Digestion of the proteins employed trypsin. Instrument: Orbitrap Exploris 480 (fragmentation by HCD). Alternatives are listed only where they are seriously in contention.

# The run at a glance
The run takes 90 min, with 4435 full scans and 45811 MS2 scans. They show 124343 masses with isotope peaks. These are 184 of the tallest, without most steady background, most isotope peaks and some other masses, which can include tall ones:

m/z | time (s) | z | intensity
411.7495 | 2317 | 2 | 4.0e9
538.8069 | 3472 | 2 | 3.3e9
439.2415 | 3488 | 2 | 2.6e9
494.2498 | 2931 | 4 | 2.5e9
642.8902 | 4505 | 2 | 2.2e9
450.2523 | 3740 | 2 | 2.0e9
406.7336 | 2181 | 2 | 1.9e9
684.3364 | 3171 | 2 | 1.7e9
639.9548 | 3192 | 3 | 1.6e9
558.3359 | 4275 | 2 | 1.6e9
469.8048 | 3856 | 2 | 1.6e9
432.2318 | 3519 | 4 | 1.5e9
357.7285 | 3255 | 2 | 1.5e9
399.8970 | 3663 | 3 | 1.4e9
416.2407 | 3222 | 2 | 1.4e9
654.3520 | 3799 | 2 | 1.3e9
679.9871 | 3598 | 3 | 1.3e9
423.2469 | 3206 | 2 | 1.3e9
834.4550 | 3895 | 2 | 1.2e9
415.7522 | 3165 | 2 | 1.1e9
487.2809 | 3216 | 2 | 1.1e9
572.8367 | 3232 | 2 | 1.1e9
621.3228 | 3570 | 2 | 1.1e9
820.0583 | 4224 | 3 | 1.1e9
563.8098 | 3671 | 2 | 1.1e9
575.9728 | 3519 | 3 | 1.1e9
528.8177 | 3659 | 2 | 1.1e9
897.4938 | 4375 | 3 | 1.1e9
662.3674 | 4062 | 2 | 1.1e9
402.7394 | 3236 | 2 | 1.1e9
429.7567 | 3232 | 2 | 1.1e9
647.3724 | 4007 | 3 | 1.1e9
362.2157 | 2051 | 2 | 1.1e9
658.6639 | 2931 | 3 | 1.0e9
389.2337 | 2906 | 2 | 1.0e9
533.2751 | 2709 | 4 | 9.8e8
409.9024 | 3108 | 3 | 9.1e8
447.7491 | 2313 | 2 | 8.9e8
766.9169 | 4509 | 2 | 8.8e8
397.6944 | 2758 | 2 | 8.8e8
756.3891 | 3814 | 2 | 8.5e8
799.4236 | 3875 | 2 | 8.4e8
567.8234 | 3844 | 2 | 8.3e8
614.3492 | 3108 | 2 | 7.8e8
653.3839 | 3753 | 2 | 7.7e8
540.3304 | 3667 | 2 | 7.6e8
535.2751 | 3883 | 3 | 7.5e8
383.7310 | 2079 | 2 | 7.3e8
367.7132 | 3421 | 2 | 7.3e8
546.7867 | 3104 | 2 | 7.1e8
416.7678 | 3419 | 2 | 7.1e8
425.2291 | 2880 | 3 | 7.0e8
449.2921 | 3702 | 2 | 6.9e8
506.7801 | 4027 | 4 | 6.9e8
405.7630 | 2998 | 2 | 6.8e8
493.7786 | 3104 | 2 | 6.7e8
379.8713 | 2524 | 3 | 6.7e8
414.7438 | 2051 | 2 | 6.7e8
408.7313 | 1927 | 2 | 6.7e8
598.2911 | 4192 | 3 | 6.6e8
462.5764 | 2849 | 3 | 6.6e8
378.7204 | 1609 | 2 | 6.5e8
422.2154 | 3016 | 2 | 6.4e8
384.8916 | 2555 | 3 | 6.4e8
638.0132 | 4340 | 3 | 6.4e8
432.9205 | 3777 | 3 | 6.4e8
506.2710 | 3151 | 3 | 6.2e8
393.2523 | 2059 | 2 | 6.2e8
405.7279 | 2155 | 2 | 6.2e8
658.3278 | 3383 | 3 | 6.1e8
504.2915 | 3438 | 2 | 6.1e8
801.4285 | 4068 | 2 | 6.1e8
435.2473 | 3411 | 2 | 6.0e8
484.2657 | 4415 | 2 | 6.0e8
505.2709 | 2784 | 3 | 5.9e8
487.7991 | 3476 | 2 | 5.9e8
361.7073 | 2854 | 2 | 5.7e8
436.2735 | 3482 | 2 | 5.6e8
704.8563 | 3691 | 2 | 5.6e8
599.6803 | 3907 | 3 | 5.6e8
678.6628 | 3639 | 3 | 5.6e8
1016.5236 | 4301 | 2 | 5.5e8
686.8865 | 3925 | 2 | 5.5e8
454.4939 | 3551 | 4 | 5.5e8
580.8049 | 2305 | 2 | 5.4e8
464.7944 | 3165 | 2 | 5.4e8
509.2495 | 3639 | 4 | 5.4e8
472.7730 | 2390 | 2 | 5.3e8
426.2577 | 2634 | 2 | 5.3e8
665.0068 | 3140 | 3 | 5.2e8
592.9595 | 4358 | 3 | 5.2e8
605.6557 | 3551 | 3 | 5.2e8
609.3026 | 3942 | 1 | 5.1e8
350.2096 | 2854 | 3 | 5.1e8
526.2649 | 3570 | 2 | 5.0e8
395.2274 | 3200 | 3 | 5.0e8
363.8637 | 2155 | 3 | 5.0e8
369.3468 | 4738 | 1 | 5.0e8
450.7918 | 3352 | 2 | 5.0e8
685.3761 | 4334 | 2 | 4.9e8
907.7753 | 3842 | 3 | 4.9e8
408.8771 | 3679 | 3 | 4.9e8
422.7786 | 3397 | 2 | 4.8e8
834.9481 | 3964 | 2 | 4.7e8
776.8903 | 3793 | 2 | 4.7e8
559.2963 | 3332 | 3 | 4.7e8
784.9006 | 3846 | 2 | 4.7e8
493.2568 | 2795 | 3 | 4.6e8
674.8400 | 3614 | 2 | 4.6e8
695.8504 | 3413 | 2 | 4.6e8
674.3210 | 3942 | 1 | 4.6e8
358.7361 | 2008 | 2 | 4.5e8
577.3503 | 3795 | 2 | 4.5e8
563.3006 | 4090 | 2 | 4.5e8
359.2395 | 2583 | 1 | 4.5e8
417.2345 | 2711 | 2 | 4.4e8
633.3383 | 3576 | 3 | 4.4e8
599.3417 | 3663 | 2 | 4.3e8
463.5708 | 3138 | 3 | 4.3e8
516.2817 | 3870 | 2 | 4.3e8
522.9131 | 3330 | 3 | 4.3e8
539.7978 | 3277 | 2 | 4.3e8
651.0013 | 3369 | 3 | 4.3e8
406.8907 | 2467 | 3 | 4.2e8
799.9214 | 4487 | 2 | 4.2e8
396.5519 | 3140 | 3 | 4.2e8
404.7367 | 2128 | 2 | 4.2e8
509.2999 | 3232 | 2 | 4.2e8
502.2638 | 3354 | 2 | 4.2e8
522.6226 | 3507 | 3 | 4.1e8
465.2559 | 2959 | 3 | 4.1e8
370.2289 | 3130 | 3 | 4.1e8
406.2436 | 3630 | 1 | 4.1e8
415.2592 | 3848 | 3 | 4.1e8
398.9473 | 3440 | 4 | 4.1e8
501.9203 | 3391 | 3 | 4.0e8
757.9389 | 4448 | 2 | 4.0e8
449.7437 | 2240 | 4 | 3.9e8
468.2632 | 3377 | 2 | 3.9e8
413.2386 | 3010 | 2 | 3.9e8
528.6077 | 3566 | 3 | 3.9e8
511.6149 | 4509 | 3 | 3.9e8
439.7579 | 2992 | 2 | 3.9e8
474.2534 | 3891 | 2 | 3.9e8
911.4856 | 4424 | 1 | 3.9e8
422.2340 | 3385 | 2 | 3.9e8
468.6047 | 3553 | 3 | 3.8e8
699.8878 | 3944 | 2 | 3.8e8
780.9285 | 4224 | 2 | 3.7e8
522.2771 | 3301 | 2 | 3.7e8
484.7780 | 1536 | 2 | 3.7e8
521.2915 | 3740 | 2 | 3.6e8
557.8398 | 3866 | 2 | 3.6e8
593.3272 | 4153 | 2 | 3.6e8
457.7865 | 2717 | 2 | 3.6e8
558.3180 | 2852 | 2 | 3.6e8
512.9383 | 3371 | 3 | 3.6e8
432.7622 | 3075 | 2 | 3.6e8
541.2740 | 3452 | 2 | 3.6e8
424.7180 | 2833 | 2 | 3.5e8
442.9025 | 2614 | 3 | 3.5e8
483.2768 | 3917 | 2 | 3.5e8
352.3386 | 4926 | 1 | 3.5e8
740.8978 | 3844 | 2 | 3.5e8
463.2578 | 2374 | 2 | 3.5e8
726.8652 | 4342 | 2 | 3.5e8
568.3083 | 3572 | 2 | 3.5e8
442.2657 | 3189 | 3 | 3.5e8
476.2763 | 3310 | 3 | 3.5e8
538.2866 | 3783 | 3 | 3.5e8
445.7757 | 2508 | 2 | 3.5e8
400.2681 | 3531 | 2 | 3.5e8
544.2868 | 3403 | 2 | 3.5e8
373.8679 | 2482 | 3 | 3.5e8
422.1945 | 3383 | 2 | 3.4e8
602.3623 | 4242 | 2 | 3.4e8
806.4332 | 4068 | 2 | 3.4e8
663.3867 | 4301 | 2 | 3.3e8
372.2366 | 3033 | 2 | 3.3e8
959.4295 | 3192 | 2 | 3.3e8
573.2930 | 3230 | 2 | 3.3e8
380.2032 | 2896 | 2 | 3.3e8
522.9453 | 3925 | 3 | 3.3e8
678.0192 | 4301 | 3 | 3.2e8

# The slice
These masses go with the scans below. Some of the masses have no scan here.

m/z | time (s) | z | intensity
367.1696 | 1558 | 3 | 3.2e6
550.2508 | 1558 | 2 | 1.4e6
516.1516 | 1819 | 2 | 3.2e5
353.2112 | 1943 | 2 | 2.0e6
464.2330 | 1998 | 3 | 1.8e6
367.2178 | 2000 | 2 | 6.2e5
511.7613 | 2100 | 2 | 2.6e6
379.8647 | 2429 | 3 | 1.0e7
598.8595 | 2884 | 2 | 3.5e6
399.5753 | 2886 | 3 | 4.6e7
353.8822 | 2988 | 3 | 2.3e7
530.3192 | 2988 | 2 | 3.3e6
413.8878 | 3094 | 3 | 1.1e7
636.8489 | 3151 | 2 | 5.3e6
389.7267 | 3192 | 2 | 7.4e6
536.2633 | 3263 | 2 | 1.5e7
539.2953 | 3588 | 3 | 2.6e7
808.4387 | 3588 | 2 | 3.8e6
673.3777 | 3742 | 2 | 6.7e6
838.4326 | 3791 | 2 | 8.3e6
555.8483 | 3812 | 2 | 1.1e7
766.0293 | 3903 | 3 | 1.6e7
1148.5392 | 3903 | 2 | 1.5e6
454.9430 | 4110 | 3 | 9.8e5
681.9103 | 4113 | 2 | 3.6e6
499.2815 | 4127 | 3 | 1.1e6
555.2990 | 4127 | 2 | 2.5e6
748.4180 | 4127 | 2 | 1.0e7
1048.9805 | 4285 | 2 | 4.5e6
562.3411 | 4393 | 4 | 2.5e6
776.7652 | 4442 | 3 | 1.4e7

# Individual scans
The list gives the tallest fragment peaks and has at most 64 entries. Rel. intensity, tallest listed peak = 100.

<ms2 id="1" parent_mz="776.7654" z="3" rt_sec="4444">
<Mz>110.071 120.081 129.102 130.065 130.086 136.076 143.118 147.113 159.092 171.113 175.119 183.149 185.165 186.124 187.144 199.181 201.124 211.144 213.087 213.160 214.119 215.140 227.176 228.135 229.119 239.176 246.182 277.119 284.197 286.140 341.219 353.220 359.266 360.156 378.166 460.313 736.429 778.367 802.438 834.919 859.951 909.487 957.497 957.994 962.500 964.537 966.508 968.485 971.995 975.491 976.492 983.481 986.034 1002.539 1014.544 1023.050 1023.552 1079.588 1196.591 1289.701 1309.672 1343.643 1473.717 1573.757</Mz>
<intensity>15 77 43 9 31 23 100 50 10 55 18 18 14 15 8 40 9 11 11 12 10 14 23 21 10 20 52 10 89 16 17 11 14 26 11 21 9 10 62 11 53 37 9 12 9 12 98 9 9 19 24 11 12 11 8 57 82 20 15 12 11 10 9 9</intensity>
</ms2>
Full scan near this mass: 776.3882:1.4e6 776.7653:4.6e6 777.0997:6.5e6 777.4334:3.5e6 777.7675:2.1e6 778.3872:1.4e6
Fragment ions:
Imm-F: 120.08
y1-H2O: 129.10
y1-NH3: 130.09
a2: 143.12
y1: 147.11
b2: 171.11
int PI-CO: 183.15
int IV-CO: 185.17
int NV-CO: 186.12
int TI-CO: 187.14
int II-CO: 199.18
int ID-CO: 201.12
int PI: 211.14
int IV: 213.16
int NV: 214.12
int TI: 215.14
int II: 227.18
int LN: 228.14
int ID: 229.12
y2: 246.18
int FE: 277.12
b3: 284.20
int ILN: 341.22
y3: 359.27
int FET-H2O: 360.16
int FET: 378.17
y4: 460.31
y6: 736.43
y14++: 802.44
y15++: 859.95
y16++: 909.49
y17-H2O++: 957.50
y17-NH3++: 957.99
y8: 964.54
y17++: 966.51
y18-NH3++: 1014.54
y18++: 1023.05
y18++ isotope: 1023.55
y19++: 1079.59
y11: 1289.70
Possible identities:
#1 GIILNVDGTRPIDEVFETIVK, 99%

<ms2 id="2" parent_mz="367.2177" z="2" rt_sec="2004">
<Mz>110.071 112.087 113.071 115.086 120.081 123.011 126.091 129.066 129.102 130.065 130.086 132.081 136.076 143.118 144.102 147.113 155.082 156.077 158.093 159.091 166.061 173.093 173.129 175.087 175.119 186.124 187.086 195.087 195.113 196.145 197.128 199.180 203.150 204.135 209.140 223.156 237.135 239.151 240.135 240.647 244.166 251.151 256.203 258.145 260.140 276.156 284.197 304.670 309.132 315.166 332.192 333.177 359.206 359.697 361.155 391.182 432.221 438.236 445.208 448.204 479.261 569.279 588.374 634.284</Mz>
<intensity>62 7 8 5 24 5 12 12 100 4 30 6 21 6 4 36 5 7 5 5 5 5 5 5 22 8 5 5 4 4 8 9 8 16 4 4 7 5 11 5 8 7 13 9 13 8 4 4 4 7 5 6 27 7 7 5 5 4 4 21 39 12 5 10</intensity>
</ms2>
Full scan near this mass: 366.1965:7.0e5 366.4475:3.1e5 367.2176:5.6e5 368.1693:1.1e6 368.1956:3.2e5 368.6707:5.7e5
Fragment ions: none made
Possible identities: no reliable match

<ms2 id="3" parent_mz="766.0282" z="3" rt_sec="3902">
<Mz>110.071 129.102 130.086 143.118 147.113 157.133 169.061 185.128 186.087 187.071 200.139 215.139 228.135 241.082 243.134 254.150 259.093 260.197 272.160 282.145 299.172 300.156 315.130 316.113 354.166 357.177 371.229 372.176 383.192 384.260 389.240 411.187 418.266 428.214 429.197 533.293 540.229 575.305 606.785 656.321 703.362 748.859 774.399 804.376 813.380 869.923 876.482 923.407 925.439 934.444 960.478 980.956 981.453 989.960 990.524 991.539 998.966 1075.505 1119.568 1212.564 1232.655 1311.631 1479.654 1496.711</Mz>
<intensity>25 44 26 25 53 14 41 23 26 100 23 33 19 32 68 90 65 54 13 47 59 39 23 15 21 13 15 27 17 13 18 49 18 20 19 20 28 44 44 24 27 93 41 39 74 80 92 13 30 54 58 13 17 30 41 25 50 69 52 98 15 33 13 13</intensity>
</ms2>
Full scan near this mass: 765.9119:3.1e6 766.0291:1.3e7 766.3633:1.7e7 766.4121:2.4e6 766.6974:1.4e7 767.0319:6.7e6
Fragment ions:
Imm-H: 110.07
y1-H2O: 129.10
y1-NH3: 130.09
y1: 147.11
b2-H2O: 169.06
int GQ: 186.09
b2: 187.07
int QV-CO: 200.14
int IE-CO: 215.14
int QV: 228.14
int EE-H2O: 241.08
int IE: 243.13
int EE: 259.09
y2: 260.20
a3: 272.16
b3-H2O: 282.15
b3: 300.16
int EGQ: 315.13
int GEE: 316.11
int IEE-H2O: 354.17
y3-H2O: 371.23
int IEE: 372.18
y3: 389.24
b4-H2O: 411.19
int LEGQ: 428.21
b4: 429.20
b5-H2O: 540.23
y5: 575.31
y10++: 606.79
y11++: 656.32
y6: 703.36
y13++: 748.86
y7: 774.40
y14-H2O++: 804.38
y14++: 813.38
y15++: 869.92
y16-H2O++: 925.44
y16++: 934.44
y8: 960.48
y17-H2O++: 989.96
y17++: 998.97
y9: 1075.51
y10: 1212.56
y11: 1311.63
y13: 1496.71
Possible identities:
#1 EGIEELEGQVHDWAQGEELK, 99%
Probable co-eluting peptide: LANLENPFVDGTIK/2 at m/z 765.91, with b2 185.13, b3 299.17, y4 418.27, y5 533.29, y8 876.48, y9 990.52, y10 1119.57, y11 1232.66

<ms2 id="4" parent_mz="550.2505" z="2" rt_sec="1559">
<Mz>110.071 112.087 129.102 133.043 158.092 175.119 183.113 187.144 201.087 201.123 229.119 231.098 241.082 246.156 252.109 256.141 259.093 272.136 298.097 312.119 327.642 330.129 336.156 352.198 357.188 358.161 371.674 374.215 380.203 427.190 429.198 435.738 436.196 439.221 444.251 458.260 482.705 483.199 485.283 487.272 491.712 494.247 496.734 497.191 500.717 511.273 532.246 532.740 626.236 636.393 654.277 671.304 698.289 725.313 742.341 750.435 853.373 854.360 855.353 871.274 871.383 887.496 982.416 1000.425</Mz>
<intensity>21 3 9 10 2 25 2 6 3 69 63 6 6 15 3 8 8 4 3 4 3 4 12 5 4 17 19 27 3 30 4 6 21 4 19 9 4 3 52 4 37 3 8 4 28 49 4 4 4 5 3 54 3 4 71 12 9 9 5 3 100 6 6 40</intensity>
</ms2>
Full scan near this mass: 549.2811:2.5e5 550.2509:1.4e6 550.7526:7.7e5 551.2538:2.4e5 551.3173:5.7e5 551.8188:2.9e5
Fragment ions:
Imm-H: 110.07
Imm-R-NH3: 112.09
Imm-C(cam): 133.04
y1-NH3: 158.09
y1: 175.12
int EA: 201.09
a2: 201.12
b2: 229.12
int EE-CO: 231.10
int EE-H2O: 241.08
y2: 246.16
y4++: 256.14
int EE: 259.09
int C[+57.0215]H: 298.10
int EEA-H2O: 312.12
y5-NH3++: 327.64
int EEA: 330.13
y5++: 336.16
y3-NH3: 357.19
b3: 358.16
y6++: 371.67
y3: 374.22
y7-H2O++: 427.19
b4: 429.20
y7++: 436.20
y8-H2O++: 491.71
y4-NH3: 494.25
int AC[+57.0215]HQ: 497.19
y8++: 500.72
y4: 511.27
y5-NH3: 654.28
y5: 671.30
y6-NH3: 725.31
y6: 742.34
y7-H2O: 853.37
y7: 871.38
y8-H2O: 982.42
y8: 1000.43
Possible identities:
#1 VEEAC[+57.0215]HQAR, 99%

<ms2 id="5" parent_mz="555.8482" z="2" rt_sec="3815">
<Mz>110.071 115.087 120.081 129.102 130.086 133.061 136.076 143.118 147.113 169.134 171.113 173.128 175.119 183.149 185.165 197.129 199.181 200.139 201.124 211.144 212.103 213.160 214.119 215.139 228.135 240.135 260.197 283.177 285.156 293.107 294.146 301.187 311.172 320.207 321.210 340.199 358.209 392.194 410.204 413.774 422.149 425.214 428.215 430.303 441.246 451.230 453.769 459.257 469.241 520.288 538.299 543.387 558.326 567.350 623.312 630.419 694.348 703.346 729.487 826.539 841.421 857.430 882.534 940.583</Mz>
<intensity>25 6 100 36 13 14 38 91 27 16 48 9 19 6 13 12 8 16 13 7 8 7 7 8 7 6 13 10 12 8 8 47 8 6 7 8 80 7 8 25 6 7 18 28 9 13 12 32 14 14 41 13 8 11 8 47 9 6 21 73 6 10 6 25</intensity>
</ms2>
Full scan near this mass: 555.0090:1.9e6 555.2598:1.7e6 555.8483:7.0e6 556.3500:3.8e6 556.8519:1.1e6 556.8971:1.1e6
Fragment ions:
y1-H2O: 129.10
y1-NH3: 130.09
a2: 143.12
y1: 147.11
b2: 171.11
y2: 260.20
b3: 285.16
int VNP: 311.17
y8++: 413.77
y4: 430.30
y5: 543.39
int PVSLGL: 567.35
y6: 630.42
y7: 729.49
y8: 826.54
y9: 940.58
Possible identities:
#1 AVNPVSLGLLK, 99%

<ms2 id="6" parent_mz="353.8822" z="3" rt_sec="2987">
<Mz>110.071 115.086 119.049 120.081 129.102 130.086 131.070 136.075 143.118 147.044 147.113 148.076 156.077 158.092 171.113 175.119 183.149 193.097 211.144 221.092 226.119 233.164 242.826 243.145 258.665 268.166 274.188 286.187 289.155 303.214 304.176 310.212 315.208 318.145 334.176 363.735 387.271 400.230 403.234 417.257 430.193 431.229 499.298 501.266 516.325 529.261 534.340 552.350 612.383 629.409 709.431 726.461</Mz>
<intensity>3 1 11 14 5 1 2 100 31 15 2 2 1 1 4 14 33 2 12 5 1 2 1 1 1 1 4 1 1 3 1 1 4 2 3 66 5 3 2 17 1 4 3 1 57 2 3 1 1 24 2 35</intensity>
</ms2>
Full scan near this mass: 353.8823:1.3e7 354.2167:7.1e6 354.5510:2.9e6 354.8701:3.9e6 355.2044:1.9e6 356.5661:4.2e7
Fragment ions:
Imm-Y: 136.08
int GI-CO: 143.12
y1-NH3: 158.09
int GI: 171.11
y1: 175.12
int IP-CO: 183.15
a2: 193.10
int IP: 211.14
b2: 221.09
y6+++: 242.83
int NK: 243.15
y4++: 258.67
int GIP: 268.17
y2-NH3: 286.19
y2: 303.21
int PIV: 310.21
y5++: 315.21
b3: 334.18
y6++: 363.74
y3-NH3: 400.23
a4: 403.23
y3: 417.26
b4: 431.23
y4-NH3: 499.30
y4: 516.33
int PIVNK: 552.35
y5-NH3: 612.38
y5: 629.41
y6-NH3: 709.43
y6: 726.46
Possible identities:
#1 YGIPIVNKR, 99%
Probable co-eluting peptide: KEDGVFIVR/3 at m/z 354.87, with y2 274.19, y3 387.27, b4 430.19, b5 529.26, y4 534.34

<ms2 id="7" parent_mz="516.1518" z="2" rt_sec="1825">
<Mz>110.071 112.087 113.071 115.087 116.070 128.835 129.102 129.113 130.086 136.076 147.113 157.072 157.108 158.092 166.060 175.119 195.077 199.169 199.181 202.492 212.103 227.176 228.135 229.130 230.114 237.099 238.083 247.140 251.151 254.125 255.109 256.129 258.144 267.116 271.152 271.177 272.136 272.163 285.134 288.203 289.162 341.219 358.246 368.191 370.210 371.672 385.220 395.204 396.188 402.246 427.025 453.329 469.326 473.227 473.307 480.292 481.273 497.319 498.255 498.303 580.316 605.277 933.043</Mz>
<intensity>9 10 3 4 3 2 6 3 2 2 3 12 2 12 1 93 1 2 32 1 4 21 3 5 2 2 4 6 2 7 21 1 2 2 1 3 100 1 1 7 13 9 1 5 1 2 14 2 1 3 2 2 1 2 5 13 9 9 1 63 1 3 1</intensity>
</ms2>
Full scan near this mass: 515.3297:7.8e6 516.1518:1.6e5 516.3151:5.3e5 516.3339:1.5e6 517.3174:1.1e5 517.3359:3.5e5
Fragment ions: none made
Possible identities: none found

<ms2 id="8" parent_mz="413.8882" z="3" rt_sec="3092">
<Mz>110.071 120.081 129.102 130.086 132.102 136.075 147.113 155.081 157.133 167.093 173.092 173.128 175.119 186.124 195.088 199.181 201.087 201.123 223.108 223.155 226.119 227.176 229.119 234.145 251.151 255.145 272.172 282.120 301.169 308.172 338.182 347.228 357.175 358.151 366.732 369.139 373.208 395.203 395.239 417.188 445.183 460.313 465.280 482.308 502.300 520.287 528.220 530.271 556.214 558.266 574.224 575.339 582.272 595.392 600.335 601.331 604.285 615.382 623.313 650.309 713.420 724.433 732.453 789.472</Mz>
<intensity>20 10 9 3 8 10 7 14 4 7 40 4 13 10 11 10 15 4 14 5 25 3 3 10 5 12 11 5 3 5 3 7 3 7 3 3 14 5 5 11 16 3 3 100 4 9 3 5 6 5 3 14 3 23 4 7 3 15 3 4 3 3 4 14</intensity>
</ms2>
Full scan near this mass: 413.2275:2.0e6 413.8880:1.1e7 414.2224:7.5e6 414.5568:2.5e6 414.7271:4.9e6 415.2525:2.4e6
Fragment ions:
Imm-H: 110.07
Imm-Y: 136.08
int GH-CO: 167.09
a2: 173.09
y1: 175.12
int GH: 195.09
b2: 201.09
int HI-CO: 223.16
int HI: 251.15
y2-NH3: 255.15
y2: 272.17
int GHI: 308.17
int YGH: 358.15
y6++: 366.73
y7++: 395.24
int SYGH: 445.18
y4-NH3: 465.28
y4: 482.31
y9++: 520.29
y5: 595.39
y6: 732.45
y7: 789.47
Possible identities:
#1 AESYGHIPLPR, 99%

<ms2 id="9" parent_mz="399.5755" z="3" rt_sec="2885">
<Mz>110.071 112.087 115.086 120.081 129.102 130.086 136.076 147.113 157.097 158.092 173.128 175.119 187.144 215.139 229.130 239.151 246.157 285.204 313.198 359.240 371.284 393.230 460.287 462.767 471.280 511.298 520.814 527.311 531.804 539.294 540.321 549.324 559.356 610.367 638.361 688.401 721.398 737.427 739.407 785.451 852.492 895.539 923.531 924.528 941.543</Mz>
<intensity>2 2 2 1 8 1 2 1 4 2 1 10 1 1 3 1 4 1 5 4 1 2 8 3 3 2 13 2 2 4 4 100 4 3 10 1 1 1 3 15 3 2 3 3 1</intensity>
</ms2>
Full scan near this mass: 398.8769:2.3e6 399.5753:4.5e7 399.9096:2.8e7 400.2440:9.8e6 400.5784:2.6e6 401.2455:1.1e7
Fragment ions:
Imm-R-NH3: 112.09
a2: 129.10
b2: 157.10
y1-NH3: 158.09
y1: 175.12
int TL-CO: 187.14
int TL: 215.14
y2-NH3: 229.13
y2: 246.16
int GVR: 313.20
y3: 359.24
y7++: 393.23
y4: 460.29
y8-NH3++: 462.77
y8++: 471.28
y9++: 520.81
y10-H2O++: 540.32
y10++: 549.32
y5: 559.36
a6: 610.37
b6: 638.36
y6: 688.40
b7: 737.43
y7: 785.45
y8-NH3: 924.53
y8: 941.54
Possible identities:
#1 VGVRPEVTLAR, 99%

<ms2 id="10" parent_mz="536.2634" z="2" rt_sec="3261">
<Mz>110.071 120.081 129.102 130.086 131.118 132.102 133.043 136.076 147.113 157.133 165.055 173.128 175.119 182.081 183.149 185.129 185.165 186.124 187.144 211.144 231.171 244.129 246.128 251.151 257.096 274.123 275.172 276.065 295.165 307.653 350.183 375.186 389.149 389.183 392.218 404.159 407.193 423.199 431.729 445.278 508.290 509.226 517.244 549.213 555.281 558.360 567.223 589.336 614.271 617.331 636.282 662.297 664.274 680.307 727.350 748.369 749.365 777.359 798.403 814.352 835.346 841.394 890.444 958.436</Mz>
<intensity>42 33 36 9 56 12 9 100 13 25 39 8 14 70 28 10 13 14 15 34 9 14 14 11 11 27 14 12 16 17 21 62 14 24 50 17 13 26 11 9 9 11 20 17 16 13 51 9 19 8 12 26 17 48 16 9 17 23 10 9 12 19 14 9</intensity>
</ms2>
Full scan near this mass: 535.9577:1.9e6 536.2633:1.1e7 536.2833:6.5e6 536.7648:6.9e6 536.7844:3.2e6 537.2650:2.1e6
Fragment ions:
Imm-C(cam): 133.04
Imm-Y: 136.08
y1: 182.08
a2: 246.13
b2: 274.12
y2: 295.17
b3: 389.15
b6++: 389.18
y3: 392.22
int C[+57.0215]DK: 404.16
int DKY: 407.19
b4: 517.24
y4: 555.28
int C[+57.0215]DKY: 567.22
b5-H2O: 662.30
b5: 680.31
a6: 749.37
b6: 777.36
y6: 798.40
b7: 890.44
y7: 958.44
Possible identities:
#1 LC[+57.0215]DKYPLY, 99%

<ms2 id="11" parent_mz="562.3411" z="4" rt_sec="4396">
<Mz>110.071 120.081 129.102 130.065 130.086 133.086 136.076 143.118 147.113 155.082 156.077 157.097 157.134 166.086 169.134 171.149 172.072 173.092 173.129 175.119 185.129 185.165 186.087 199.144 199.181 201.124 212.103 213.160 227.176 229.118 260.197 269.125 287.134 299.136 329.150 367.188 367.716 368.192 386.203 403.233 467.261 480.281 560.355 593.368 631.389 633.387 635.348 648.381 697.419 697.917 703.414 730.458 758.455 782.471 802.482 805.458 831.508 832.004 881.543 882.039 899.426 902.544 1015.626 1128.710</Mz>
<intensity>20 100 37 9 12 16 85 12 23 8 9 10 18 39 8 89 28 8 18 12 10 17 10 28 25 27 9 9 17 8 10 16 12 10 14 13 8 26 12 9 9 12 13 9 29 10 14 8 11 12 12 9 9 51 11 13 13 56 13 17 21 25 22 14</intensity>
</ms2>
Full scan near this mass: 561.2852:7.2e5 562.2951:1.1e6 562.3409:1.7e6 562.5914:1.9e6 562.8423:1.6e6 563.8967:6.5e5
Fragment ions:
Imm-H: 110.07
y1-H2O: 129.10
y1-NH3: 130.09
y1: 147.11
a2: 171.15
int GGA: 186.09
b2: 199.14
y2: 260.20
int GGAT: 287.13
b6-H2O: 467.26
y5: 560.36
y6: 631.39
y12++: 633.39
y14++: 697.42
y14++ isotope: 697.92
y7: 730.46
y16++: 782.47
y8: 831.51
y17++: 832.00
y18++: 881.54
y18++ isotope: 882.04
y9: 902.54
y10: 1015.63
y11: 1128.71
Possible identities:
#1 VVGGATVVGLGAHLIATVASGRLK, 99%

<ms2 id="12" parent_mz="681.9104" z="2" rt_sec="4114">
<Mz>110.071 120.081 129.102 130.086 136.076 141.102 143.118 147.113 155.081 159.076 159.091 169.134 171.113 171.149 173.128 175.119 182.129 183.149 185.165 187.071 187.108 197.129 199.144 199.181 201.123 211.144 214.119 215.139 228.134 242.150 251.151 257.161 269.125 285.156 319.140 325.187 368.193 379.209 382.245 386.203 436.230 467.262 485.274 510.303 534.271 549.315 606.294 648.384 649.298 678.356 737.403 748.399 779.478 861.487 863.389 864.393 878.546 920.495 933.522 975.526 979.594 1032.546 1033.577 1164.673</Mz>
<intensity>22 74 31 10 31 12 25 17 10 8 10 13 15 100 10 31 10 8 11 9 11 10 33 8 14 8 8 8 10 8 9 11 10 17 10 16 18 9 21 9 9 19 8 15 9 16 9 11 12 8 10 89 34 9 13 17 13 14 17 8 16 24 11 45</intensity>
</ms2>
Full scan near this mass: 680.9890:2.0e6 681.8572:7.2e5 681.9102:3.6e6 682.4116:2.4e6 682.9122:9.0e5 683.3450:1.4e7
Fragment ions:
Imm-H: 110.07
a2: 171.15
b2: 199.14
int VGG: 214.12
int GLG: 228.13
int LGA: 242.15
int VGGA: 285.16
int LGAH: 379.21
y3: 382.25
b6-H2O: 467.26
b6: 485.27
y5: 510.30
y8: 779.48
y9: 878.55
y10: 979.59
y13: 1164.67
Possible identities:
#1 VVGGATVVGLGAHLI, 90%

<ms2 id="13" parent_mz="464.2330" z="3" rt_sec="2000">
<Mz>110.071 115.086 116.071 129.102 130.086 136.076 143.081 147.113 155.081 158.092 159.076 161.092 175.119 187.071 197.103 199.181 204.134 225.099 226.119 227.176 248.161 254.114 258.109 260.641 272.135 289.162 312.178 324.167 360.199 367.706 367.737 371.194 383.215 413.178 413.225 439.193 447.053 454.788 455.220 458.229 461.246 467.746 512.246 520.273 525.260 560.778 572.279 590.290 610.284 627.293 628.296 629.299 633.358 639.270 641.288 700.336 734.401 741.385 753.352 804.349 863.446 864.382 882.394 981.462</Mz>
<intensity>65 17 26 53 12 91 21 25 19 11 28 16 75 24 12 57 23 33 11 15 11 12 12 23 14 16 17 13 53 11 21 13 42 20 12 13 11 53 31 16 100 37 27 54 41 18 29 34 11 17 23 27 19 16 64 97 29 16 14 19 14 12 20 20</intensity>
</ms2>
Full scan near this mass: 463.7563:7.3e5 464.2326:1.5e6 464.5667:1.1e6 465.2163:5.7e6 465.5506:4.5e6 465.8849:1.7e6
Fragment ions:
Imm-H: 110.07
y1-NH3: 158.09
y1: 175.12
b3-NH3: 254.11
int AAD: 258.11
y4++: 260.64
y2: 312.18
b4-H2O: 324.17
y6++: 367.71
y3: 383.22
b5-H2O: 439.19
precursor-H2O+++: 458.23
y8++: 467.75
y4: 520.27
y9++: 525.26
y10++: 560.78
y5: 633.36
b7-H2O: 639.27
y6: 734.40
y7: 863.45
Possible identities:
#1 QAAADAETLHAHR, 99%

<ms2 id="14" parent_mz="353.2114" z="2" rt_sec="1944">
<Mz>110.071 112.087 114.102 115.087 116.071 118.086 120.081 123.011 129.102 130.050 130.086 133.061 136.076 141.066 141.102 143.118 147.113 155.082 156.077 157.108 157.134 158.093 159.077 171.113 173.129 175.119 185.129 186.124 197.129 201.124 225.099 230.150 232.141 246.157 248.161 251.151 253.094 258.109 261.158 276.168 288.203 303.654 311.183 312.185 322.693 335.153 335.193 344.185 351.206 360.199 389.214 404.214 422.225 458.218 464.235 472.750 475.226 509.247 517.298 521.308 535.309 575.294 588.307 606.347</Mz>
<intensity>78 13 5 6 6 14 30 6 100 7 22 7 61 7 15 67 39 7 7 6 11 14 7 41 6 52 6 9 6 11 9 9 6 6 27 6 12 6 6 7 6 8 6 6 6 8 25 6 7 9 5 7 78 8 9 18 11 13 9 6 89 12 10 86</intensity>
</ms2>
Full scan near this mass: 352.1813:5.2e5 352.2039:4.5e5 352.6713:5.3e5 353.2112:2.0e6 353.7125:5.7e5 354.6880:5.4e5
Fragment ions:
y1-H2O: 129.10
y1-NH3: 130.09
a2: 143.12
y1: 147.11
int AI-CO: 157.13
b2: 171.11
int IS-CO: 173.13
int AI: 185.13
int IS: 201.12
y2-H2O: 230.15
y2: 248.16
y3: 335.19
y4-H2O: 404.21
y4: 422.23
y5-H2O: 517.30
y5: 535.31
y6: 606.35
Possible identities:
#1 VAISSTK, 98%

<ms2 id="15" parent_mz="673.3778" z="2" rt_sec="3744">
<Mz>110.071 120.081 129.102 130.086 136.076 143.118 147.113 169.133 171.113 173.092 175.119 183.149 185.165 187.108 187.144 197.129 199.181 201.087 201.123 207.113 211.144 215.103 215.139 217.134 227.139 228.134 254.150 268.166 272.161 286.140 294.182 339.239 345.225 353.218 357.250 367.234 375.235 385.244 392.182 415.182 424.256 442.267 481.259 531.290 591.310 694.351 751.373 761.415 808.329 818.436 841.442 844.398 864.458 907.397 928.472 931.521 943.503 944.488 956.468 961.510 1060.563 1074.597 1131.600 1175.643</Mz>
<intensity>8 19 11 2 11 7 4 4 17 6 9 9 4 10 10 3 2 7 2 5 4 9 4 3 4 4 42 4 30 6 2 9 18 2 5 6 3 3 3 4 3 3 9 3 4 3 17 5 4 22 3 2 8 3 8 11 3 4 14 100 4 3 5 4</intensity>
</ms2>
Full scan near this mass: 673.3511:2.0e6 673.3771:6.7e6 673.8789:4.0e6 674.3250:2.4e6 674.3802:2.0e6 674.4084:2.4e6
Fragment ions:
Imm-Y: 136.08
a2: 143.12
b2: 171.11
int AT: 173.09
y1: 175.12
int IP-CO: 183.15
int TI-CO: 187.14
int TI-H2O: 197.13
int IP: 211.14
int TI: 215.14
b3-H2O: 254.15
int PLG: 268.17
b3: 272.16
int DGL: 286.14
y3: 345.23
a4: 357.25
b4-H2O: 367.23
b4: 385.24
y9++: 481.26
y5: 531.29
y6: 694.35
y7: 751.37
y8: 864.46
y9-H2O: 943.50
y9-NH3: 944.49
y9: 961.51
y10: 1074.60
y11: 1175.64
Possible identities:
#1 VATIPLGYADGLR, 99%

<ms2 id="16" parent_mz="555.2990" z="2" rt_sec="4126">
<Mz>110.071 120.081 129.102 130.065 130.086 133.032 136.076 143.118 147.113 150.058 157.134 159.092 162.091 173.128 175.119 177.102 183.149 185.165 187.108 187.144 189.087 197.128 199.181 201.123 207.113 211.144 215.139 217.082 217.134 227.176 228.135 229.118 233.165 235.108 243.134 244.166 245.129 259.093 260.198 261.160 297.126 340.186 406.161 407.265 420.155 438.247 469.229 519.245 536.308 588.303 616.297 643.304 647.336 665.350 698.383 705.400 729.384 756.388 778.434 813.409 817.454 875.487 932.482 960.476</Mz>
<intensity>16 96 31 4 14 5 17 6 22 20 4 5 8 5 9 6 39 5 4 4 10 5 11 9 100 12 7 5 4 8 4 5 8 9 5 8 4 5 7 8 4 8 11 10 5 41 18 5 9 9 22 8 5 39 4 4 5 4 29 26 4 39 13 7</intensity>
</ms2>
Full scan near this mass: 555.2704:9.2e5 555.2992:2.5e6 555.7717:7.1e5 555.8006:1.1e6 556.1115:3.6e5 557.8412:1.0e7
Fragment ions: none made
Possible identities: unidentified

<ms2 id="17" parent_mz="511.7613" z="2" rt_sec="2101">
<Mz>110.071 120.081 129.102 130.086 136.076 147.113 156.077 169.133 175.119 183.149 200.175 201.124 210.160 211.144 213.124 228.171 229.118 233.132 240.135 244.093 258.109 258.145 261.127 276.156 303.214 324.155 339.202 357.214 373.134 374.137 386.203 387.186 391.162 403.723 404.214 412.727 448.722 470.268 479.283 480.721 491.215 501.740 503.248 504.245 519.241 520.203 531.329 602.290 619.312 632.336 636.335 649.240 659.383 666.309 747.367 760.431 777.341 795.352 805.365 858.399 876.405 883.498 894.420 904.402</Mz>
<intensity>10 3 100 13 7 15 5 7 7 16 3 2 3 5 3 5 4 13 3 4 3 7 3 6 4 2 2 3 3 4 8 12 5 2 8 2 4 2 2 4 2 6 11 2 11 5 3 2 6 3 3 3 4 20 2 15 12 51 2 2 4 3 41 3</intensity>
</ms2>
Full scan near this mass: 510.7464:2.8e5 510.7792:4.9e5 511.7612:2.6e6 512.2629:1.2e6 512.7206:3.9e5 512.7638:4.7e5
Fragment ions:
Imm-F: 120.08
y1-H2O: 129.10
y1-NH3: 130.09
y1: 147.11
a2: 200.18
int VE-CO: 201.12
b2-H2O: 210.16
b2-NH3: 211.14
b2: 228.17
int VE: 229.12
int DQ: 244.09
int QE: 258.11
y2-H2O: 258.15
y2: 276.16
b3-H2O: 339.20
b3: 357.21
int DQE: 373.13
y3-H2O: 386.20
y3-NH3: 387.19
int FDQ: 391.16
y3: 404.21
int VEFD: 491.22
precursor-NH3++: 503.25
y4: 519.24
int EFDQ: 520.20
b5: 619.31
y5: 666.31
b6: 747.37
y6-H2O: 777.34
y6: 795.35
b7-H2O: 858.40
b7: 876.41
y7: 894.42
Possible identities:
#1 KVEFDQEK, 99%

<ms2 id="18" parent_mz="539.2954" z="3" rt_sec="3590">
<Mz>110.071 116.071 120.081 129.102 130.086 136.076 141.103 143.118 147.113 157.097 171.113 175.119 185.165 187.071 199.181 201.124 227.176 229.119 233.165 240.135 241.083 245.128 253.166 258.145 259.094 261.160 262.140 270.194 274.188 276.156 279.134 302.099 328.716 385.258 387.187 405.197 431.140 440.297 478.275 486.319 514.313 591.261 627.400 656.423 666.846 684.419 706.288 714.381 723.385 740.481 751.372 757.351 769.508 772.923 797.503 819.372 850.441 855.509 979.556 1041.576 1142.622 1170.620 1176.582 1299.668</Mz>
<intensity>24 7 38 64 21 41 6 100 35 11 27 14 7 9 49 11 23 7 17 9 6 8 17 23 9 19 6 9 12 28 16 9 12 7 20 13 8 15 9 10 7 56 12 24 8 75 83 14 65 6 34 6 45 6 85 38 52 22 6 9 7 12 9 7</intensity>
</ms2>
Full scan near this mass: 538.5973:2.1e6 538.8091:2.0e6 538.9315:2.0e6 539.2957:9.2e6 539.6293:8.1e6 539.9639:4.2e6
Fragment ions:
Imm-F: 120.08
y1-H2O: 129.10
y1-NH3: 130.09
a2: 143.12
y1: 147.11
b2: 171.11
int GE: 187.07
int LL-CO: 199.18
int LD-CO: 201.12
int LL: 227.18
int LD: 229.12
int FL-CO: 233.17
int EE-H2O: 241.08
int PF: 245.13
y2-H2O: 258.15
int EE: 259.09
int FL: 261.16
int IR: 270.19
y2: 276.16
int DGE: 302.10
y3-H2O: 387.19
y3: 405.20
int DGEE: 431.14
b4: 440.30
int IRPF: 514.31
y5: 591.26
a6: 656.42
y11++: 666.85
b6: 684.42
y6: 706.29
y12-H2O++: 714.38
y12++: 723.39
a7: 769.51
y13++: 772.92
b7: 797.50
y7: 819.37
y10: 1176.58
Possible identities:
#1 AVIRPFLLDGEEEK, 99%

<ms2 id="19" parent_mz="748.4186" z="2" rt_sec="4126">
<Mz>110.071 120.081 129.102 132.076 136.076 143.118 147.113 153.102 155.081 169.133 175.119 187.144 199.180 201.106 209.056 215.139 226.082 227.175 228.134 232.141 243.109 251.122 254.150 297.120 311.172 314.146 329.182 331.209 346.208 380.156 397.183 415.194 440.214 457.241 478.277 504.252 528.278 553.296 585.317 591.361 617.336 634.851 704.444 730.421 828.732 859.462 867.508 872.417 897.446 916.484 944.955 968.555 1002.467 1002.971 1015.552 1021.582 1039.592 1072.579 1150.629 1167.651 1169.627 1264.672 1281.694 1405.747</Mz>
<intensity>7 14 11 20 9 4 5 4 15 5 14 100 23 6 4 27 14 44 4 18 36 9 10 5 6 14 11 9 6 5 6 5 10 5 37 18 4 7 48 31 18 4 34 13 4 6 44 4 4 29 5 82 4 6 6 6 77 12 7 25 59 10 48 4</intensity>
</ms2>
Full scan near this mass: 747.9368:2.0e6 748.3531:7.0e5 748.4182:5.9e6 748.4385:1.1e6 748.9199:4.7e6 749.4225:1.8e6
Fragment ions:
Imm-F: 120.08
Imm-Y: 136.08
y1: 175.12
a2: 187.14
int LI-CO: 199.18
b2: 215.14
int LI: 227.18
int IN: 228.13
y2: 232.14
int NQ: 243.11
b3-H2O: 311.17
int NQA: 314.15
b3: 329.18
y3: 331.21
int NQAT: 415.19
b4-NH3: 440.21
b4: 457.24
y4: 478.28
b5: 528.28
y5: 591.36
y6: 704.44
y7: 867.51
y8: 968.56
y9-H2O: 1021.58
y9: 1039.59
y10-NH3: 1150.63
y10: 1167.65
y11: 1281.69
Possible identities:
#1 TINQATYLIFVGR, 99%

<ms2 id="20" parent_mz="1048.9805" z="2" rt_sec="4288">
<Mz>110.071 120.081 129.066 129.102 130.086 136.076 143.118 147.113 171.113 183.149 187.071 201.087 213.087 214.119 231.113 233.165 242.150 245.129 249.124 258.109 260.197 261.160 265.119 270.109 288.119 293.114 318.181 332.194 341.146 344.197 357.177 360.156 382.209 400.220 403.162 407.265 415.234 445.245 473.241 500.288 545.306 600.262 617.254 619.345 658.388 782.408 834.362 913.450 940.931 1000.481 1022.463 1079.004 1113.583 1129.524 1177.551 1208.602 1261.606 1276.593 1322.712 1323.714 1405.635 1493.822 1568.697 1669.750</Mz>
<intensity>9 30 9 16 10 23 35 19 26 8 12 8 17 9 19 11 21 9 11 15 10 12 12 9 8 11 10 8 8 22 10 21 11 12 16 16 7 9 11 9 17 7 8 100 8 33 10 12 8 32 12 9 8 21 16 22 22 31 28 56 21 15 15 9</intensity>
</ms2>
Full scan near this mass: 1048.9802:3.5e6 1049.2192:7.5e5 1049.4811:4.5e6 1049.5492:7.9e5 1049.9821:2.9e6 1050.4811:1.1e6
Fragment ions:
Imm-F: 120.08
int AG: 129.07
y1-H2O: 129.10
y1-NH3: 130.09
Imm-Y: 136.08
a2: 143.12
y1: 147.11
b2: 171.11
int GE: 187.07
int PD: 213.09
int FI-CO: 233.17
b3: 242.15
int AGE: 258.11
y2: 260.20
int FI: 261.16
int TY: 265.12
int GET-H2O: 270.11
int GET: 288.12
int YE: 293.11
int PDF: 360.16
y3: 407.27
int PDFI: 473.24
y5: 619.35
y6: 782.41
y7: 913.45
y8: 1000.48
y9: 1129.52
y10: 1276.59
y11: 1405.64
y12: 1568.70
y13: 1669.75
Possible identities:
#1 GIAGETYEFESMYPDFIK, 99%

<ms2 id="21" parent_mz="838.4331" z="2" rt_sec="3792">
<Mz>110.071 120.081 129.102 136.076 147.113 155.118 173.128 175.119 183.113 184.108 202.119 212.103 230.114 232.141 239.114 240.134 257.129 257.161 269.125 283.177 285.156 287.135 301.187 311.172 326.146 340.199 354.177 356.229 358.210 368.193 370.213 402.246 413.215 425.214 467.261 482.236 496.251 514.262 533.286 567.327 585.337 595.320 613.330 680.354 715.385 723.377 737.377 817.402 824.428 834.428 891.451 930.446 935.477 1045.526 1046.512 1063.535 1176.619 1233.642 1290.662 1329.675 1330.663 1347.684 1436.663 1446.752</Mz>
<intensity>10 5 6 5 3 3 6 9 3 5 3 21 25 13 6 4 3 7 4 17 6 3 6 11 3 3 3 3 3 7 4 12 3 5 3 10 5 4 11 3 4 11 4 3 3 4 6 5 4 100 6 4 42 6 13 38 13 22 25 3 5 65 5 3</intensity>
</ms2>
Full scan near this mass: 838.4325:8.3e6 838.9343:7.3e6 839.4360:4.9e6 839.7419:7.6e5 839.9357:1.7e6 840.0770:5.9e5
Fragment ions:
Imm-F: 120.08
y1: 175.12
a3: 202.12
b3-H2O: 212.10
b3: 230.11
y2: 232.14
int GGGL: 285.16
b4-H2O: 311.17
b5-H2O: 368.19
y4: 402.25
b6-H2O: 425.21
b7-H2O: 482.24
y5: 533.29
a8: 585.34
b8-H2O: 595.32
b8: 613.33
y6: 680.35
b9-H2O: 723.38
y7: 737.38
y8-NH3: 817.40
b10-H2O: 824.43
y8: 834.43
y9: 935.48
y10-H2O: 1045.53
y10-NH3: 1046.51
y10: 1063.54
y11: 1176.62
y12: 1233.64
y13: 1290.66
y14-H2O: 1329.68
y14-NH3: 1330.66
y14: 1347.68
y15: 1446.75
Possible identities:
#1 AGTVGGGLQTPGFMGIGR, 99%

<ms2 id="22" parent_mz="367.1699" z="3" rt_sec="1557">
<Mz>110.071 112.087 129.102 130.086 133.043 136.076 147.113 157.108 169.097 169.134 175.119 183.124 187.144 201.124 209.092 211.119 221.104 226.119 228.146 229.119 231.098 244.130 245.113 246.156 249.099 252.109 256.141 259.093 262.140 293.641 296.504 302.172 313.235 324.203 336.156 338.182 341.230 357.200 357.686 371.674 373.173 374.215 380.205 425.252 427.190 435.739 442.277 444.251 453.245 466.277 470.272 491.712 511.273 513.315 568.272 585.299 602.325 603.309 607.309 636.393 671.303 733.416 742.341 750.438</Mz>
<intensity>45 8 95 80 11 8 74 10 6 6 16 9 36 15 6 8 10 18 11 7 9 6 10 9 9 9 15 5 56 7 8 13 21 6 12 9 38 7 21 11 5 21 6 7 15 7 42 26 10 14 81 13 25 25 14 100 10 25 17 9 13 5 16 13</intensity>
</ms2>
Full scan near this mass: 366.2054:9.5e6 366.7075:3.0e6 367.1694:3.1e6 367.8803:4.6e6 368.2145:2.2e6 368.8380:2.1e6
Same neutral mass as scan 4, at another charge and at about the same time. The peaks in common include that scan's y2, y3, y4, y4++, y5, y5++, y6 and y6++.
Fragment ions:
Imm-H: 110.07
Imm-R-NH3: 112.09
Imm-C(cam): 133.04
y1-H2O: 157.11
y1: 175.12
a2: 201.12
y2-H2O: 228.15
b2: 229.12
y2: 246.16
y4++: 256.14
y5++: 336.16
y6++: 371.67
y3: 374.22
y7-H2O++: 427.19
y8-H2O++: 491.71
y4: 511.27
y5: 671.30
y6: 742.34
Possible identities:
#1 VEEAC[+57.0215]HQAR, 99%

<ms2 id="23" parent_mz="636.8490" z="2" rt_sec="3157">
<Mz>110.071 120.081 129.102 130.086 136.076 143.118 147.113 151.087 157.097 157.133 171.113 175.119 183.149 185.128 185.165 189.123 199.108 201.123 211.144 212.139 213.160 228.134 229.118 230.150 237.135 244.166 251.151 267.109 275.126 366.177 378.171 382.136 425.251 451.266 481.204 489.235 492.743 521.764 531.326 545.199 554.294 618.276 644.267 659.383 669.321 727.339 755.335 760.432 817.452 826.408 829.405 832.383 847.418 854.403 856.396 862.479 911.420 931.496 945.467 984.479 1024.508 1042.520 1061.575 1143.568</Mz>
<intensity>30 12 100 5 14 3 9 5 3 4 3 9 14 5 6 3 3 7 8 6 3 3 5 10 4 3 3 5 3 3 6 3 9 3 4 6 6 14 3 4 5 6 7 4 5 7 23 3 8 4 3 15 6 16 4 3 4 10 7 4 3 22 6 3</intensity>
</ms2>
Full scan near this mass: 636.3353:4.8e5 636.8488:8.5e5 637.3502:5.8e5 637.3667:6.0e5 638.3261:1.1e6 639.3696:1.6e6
Fragment ions:
y1: 175.12
a2: 201.12
b2: 229.12
y5: 531.33
y6: 659.38
y7: 760.43
y8: 817.45
y9: 931.50
Possible identities:
#1 LDINGTQATALR, 90%

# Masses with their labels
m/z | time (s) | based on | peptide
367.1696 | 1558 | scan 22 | VEEAC[+57.0215]HQAR
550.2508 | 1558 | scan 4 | VEEAC[+57.0215]HQAR
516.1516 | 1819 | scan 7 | not assigned
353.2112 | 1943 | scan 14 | VAISSTK
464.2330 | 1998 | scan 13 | QAAADAETLHAHR
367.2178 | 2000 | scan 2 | not assigned
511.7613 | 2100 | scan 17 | KVEFDQEK
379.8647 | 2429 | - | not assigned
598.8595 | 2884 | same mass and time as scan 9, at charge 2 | VGVRPEVTLAR
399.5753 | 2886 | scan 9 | VGVRPEVTLAR
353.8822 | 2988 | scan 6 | YGIPIVNKR
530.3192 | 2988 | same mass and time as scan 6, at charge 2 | YGIPIVNKR
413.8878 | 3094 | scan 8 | AESYGHIPLPR
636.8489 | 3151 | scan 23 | LDINGTQATALR
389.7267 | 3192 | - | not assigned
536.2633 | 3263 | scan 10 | LC[+57.0215]DKYPLY
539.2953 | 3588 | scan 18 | AVIRPFLLDGEEEK
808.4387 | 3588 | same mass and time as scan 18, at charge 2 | AVIRPFLLDGEEEK
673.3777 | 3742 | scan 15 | VATIPLGYADGLR
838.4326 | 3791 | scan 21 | AGTVGGGLQTPGFMGIGR
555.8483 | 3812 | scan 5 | AVNPVSLGLLK
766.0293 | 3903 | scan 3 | EGIEELEGQVHDWAQGEELK
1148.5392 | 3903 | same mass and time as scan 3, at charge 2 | EGIEELEGQVHDWAQGEELK
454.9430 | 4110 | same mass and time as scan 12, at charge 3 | VVGGATVVGLGAHLI
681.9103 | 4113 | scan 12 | VVGGATVVGLGAHLI
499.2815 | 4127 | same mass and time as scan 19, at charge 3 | TINQATYLIFVGR
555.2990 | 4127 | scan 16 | not assigned
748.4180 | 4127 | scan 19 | TINQATYLIFVGR
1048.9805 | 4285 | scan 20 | GIAGETYEFESMYPDFIK
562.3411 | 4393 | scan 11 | VVGGATVVGLGAHLIATVASGRLK
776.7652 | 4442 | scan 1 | GIILNVDGTRPIDEVFETIVK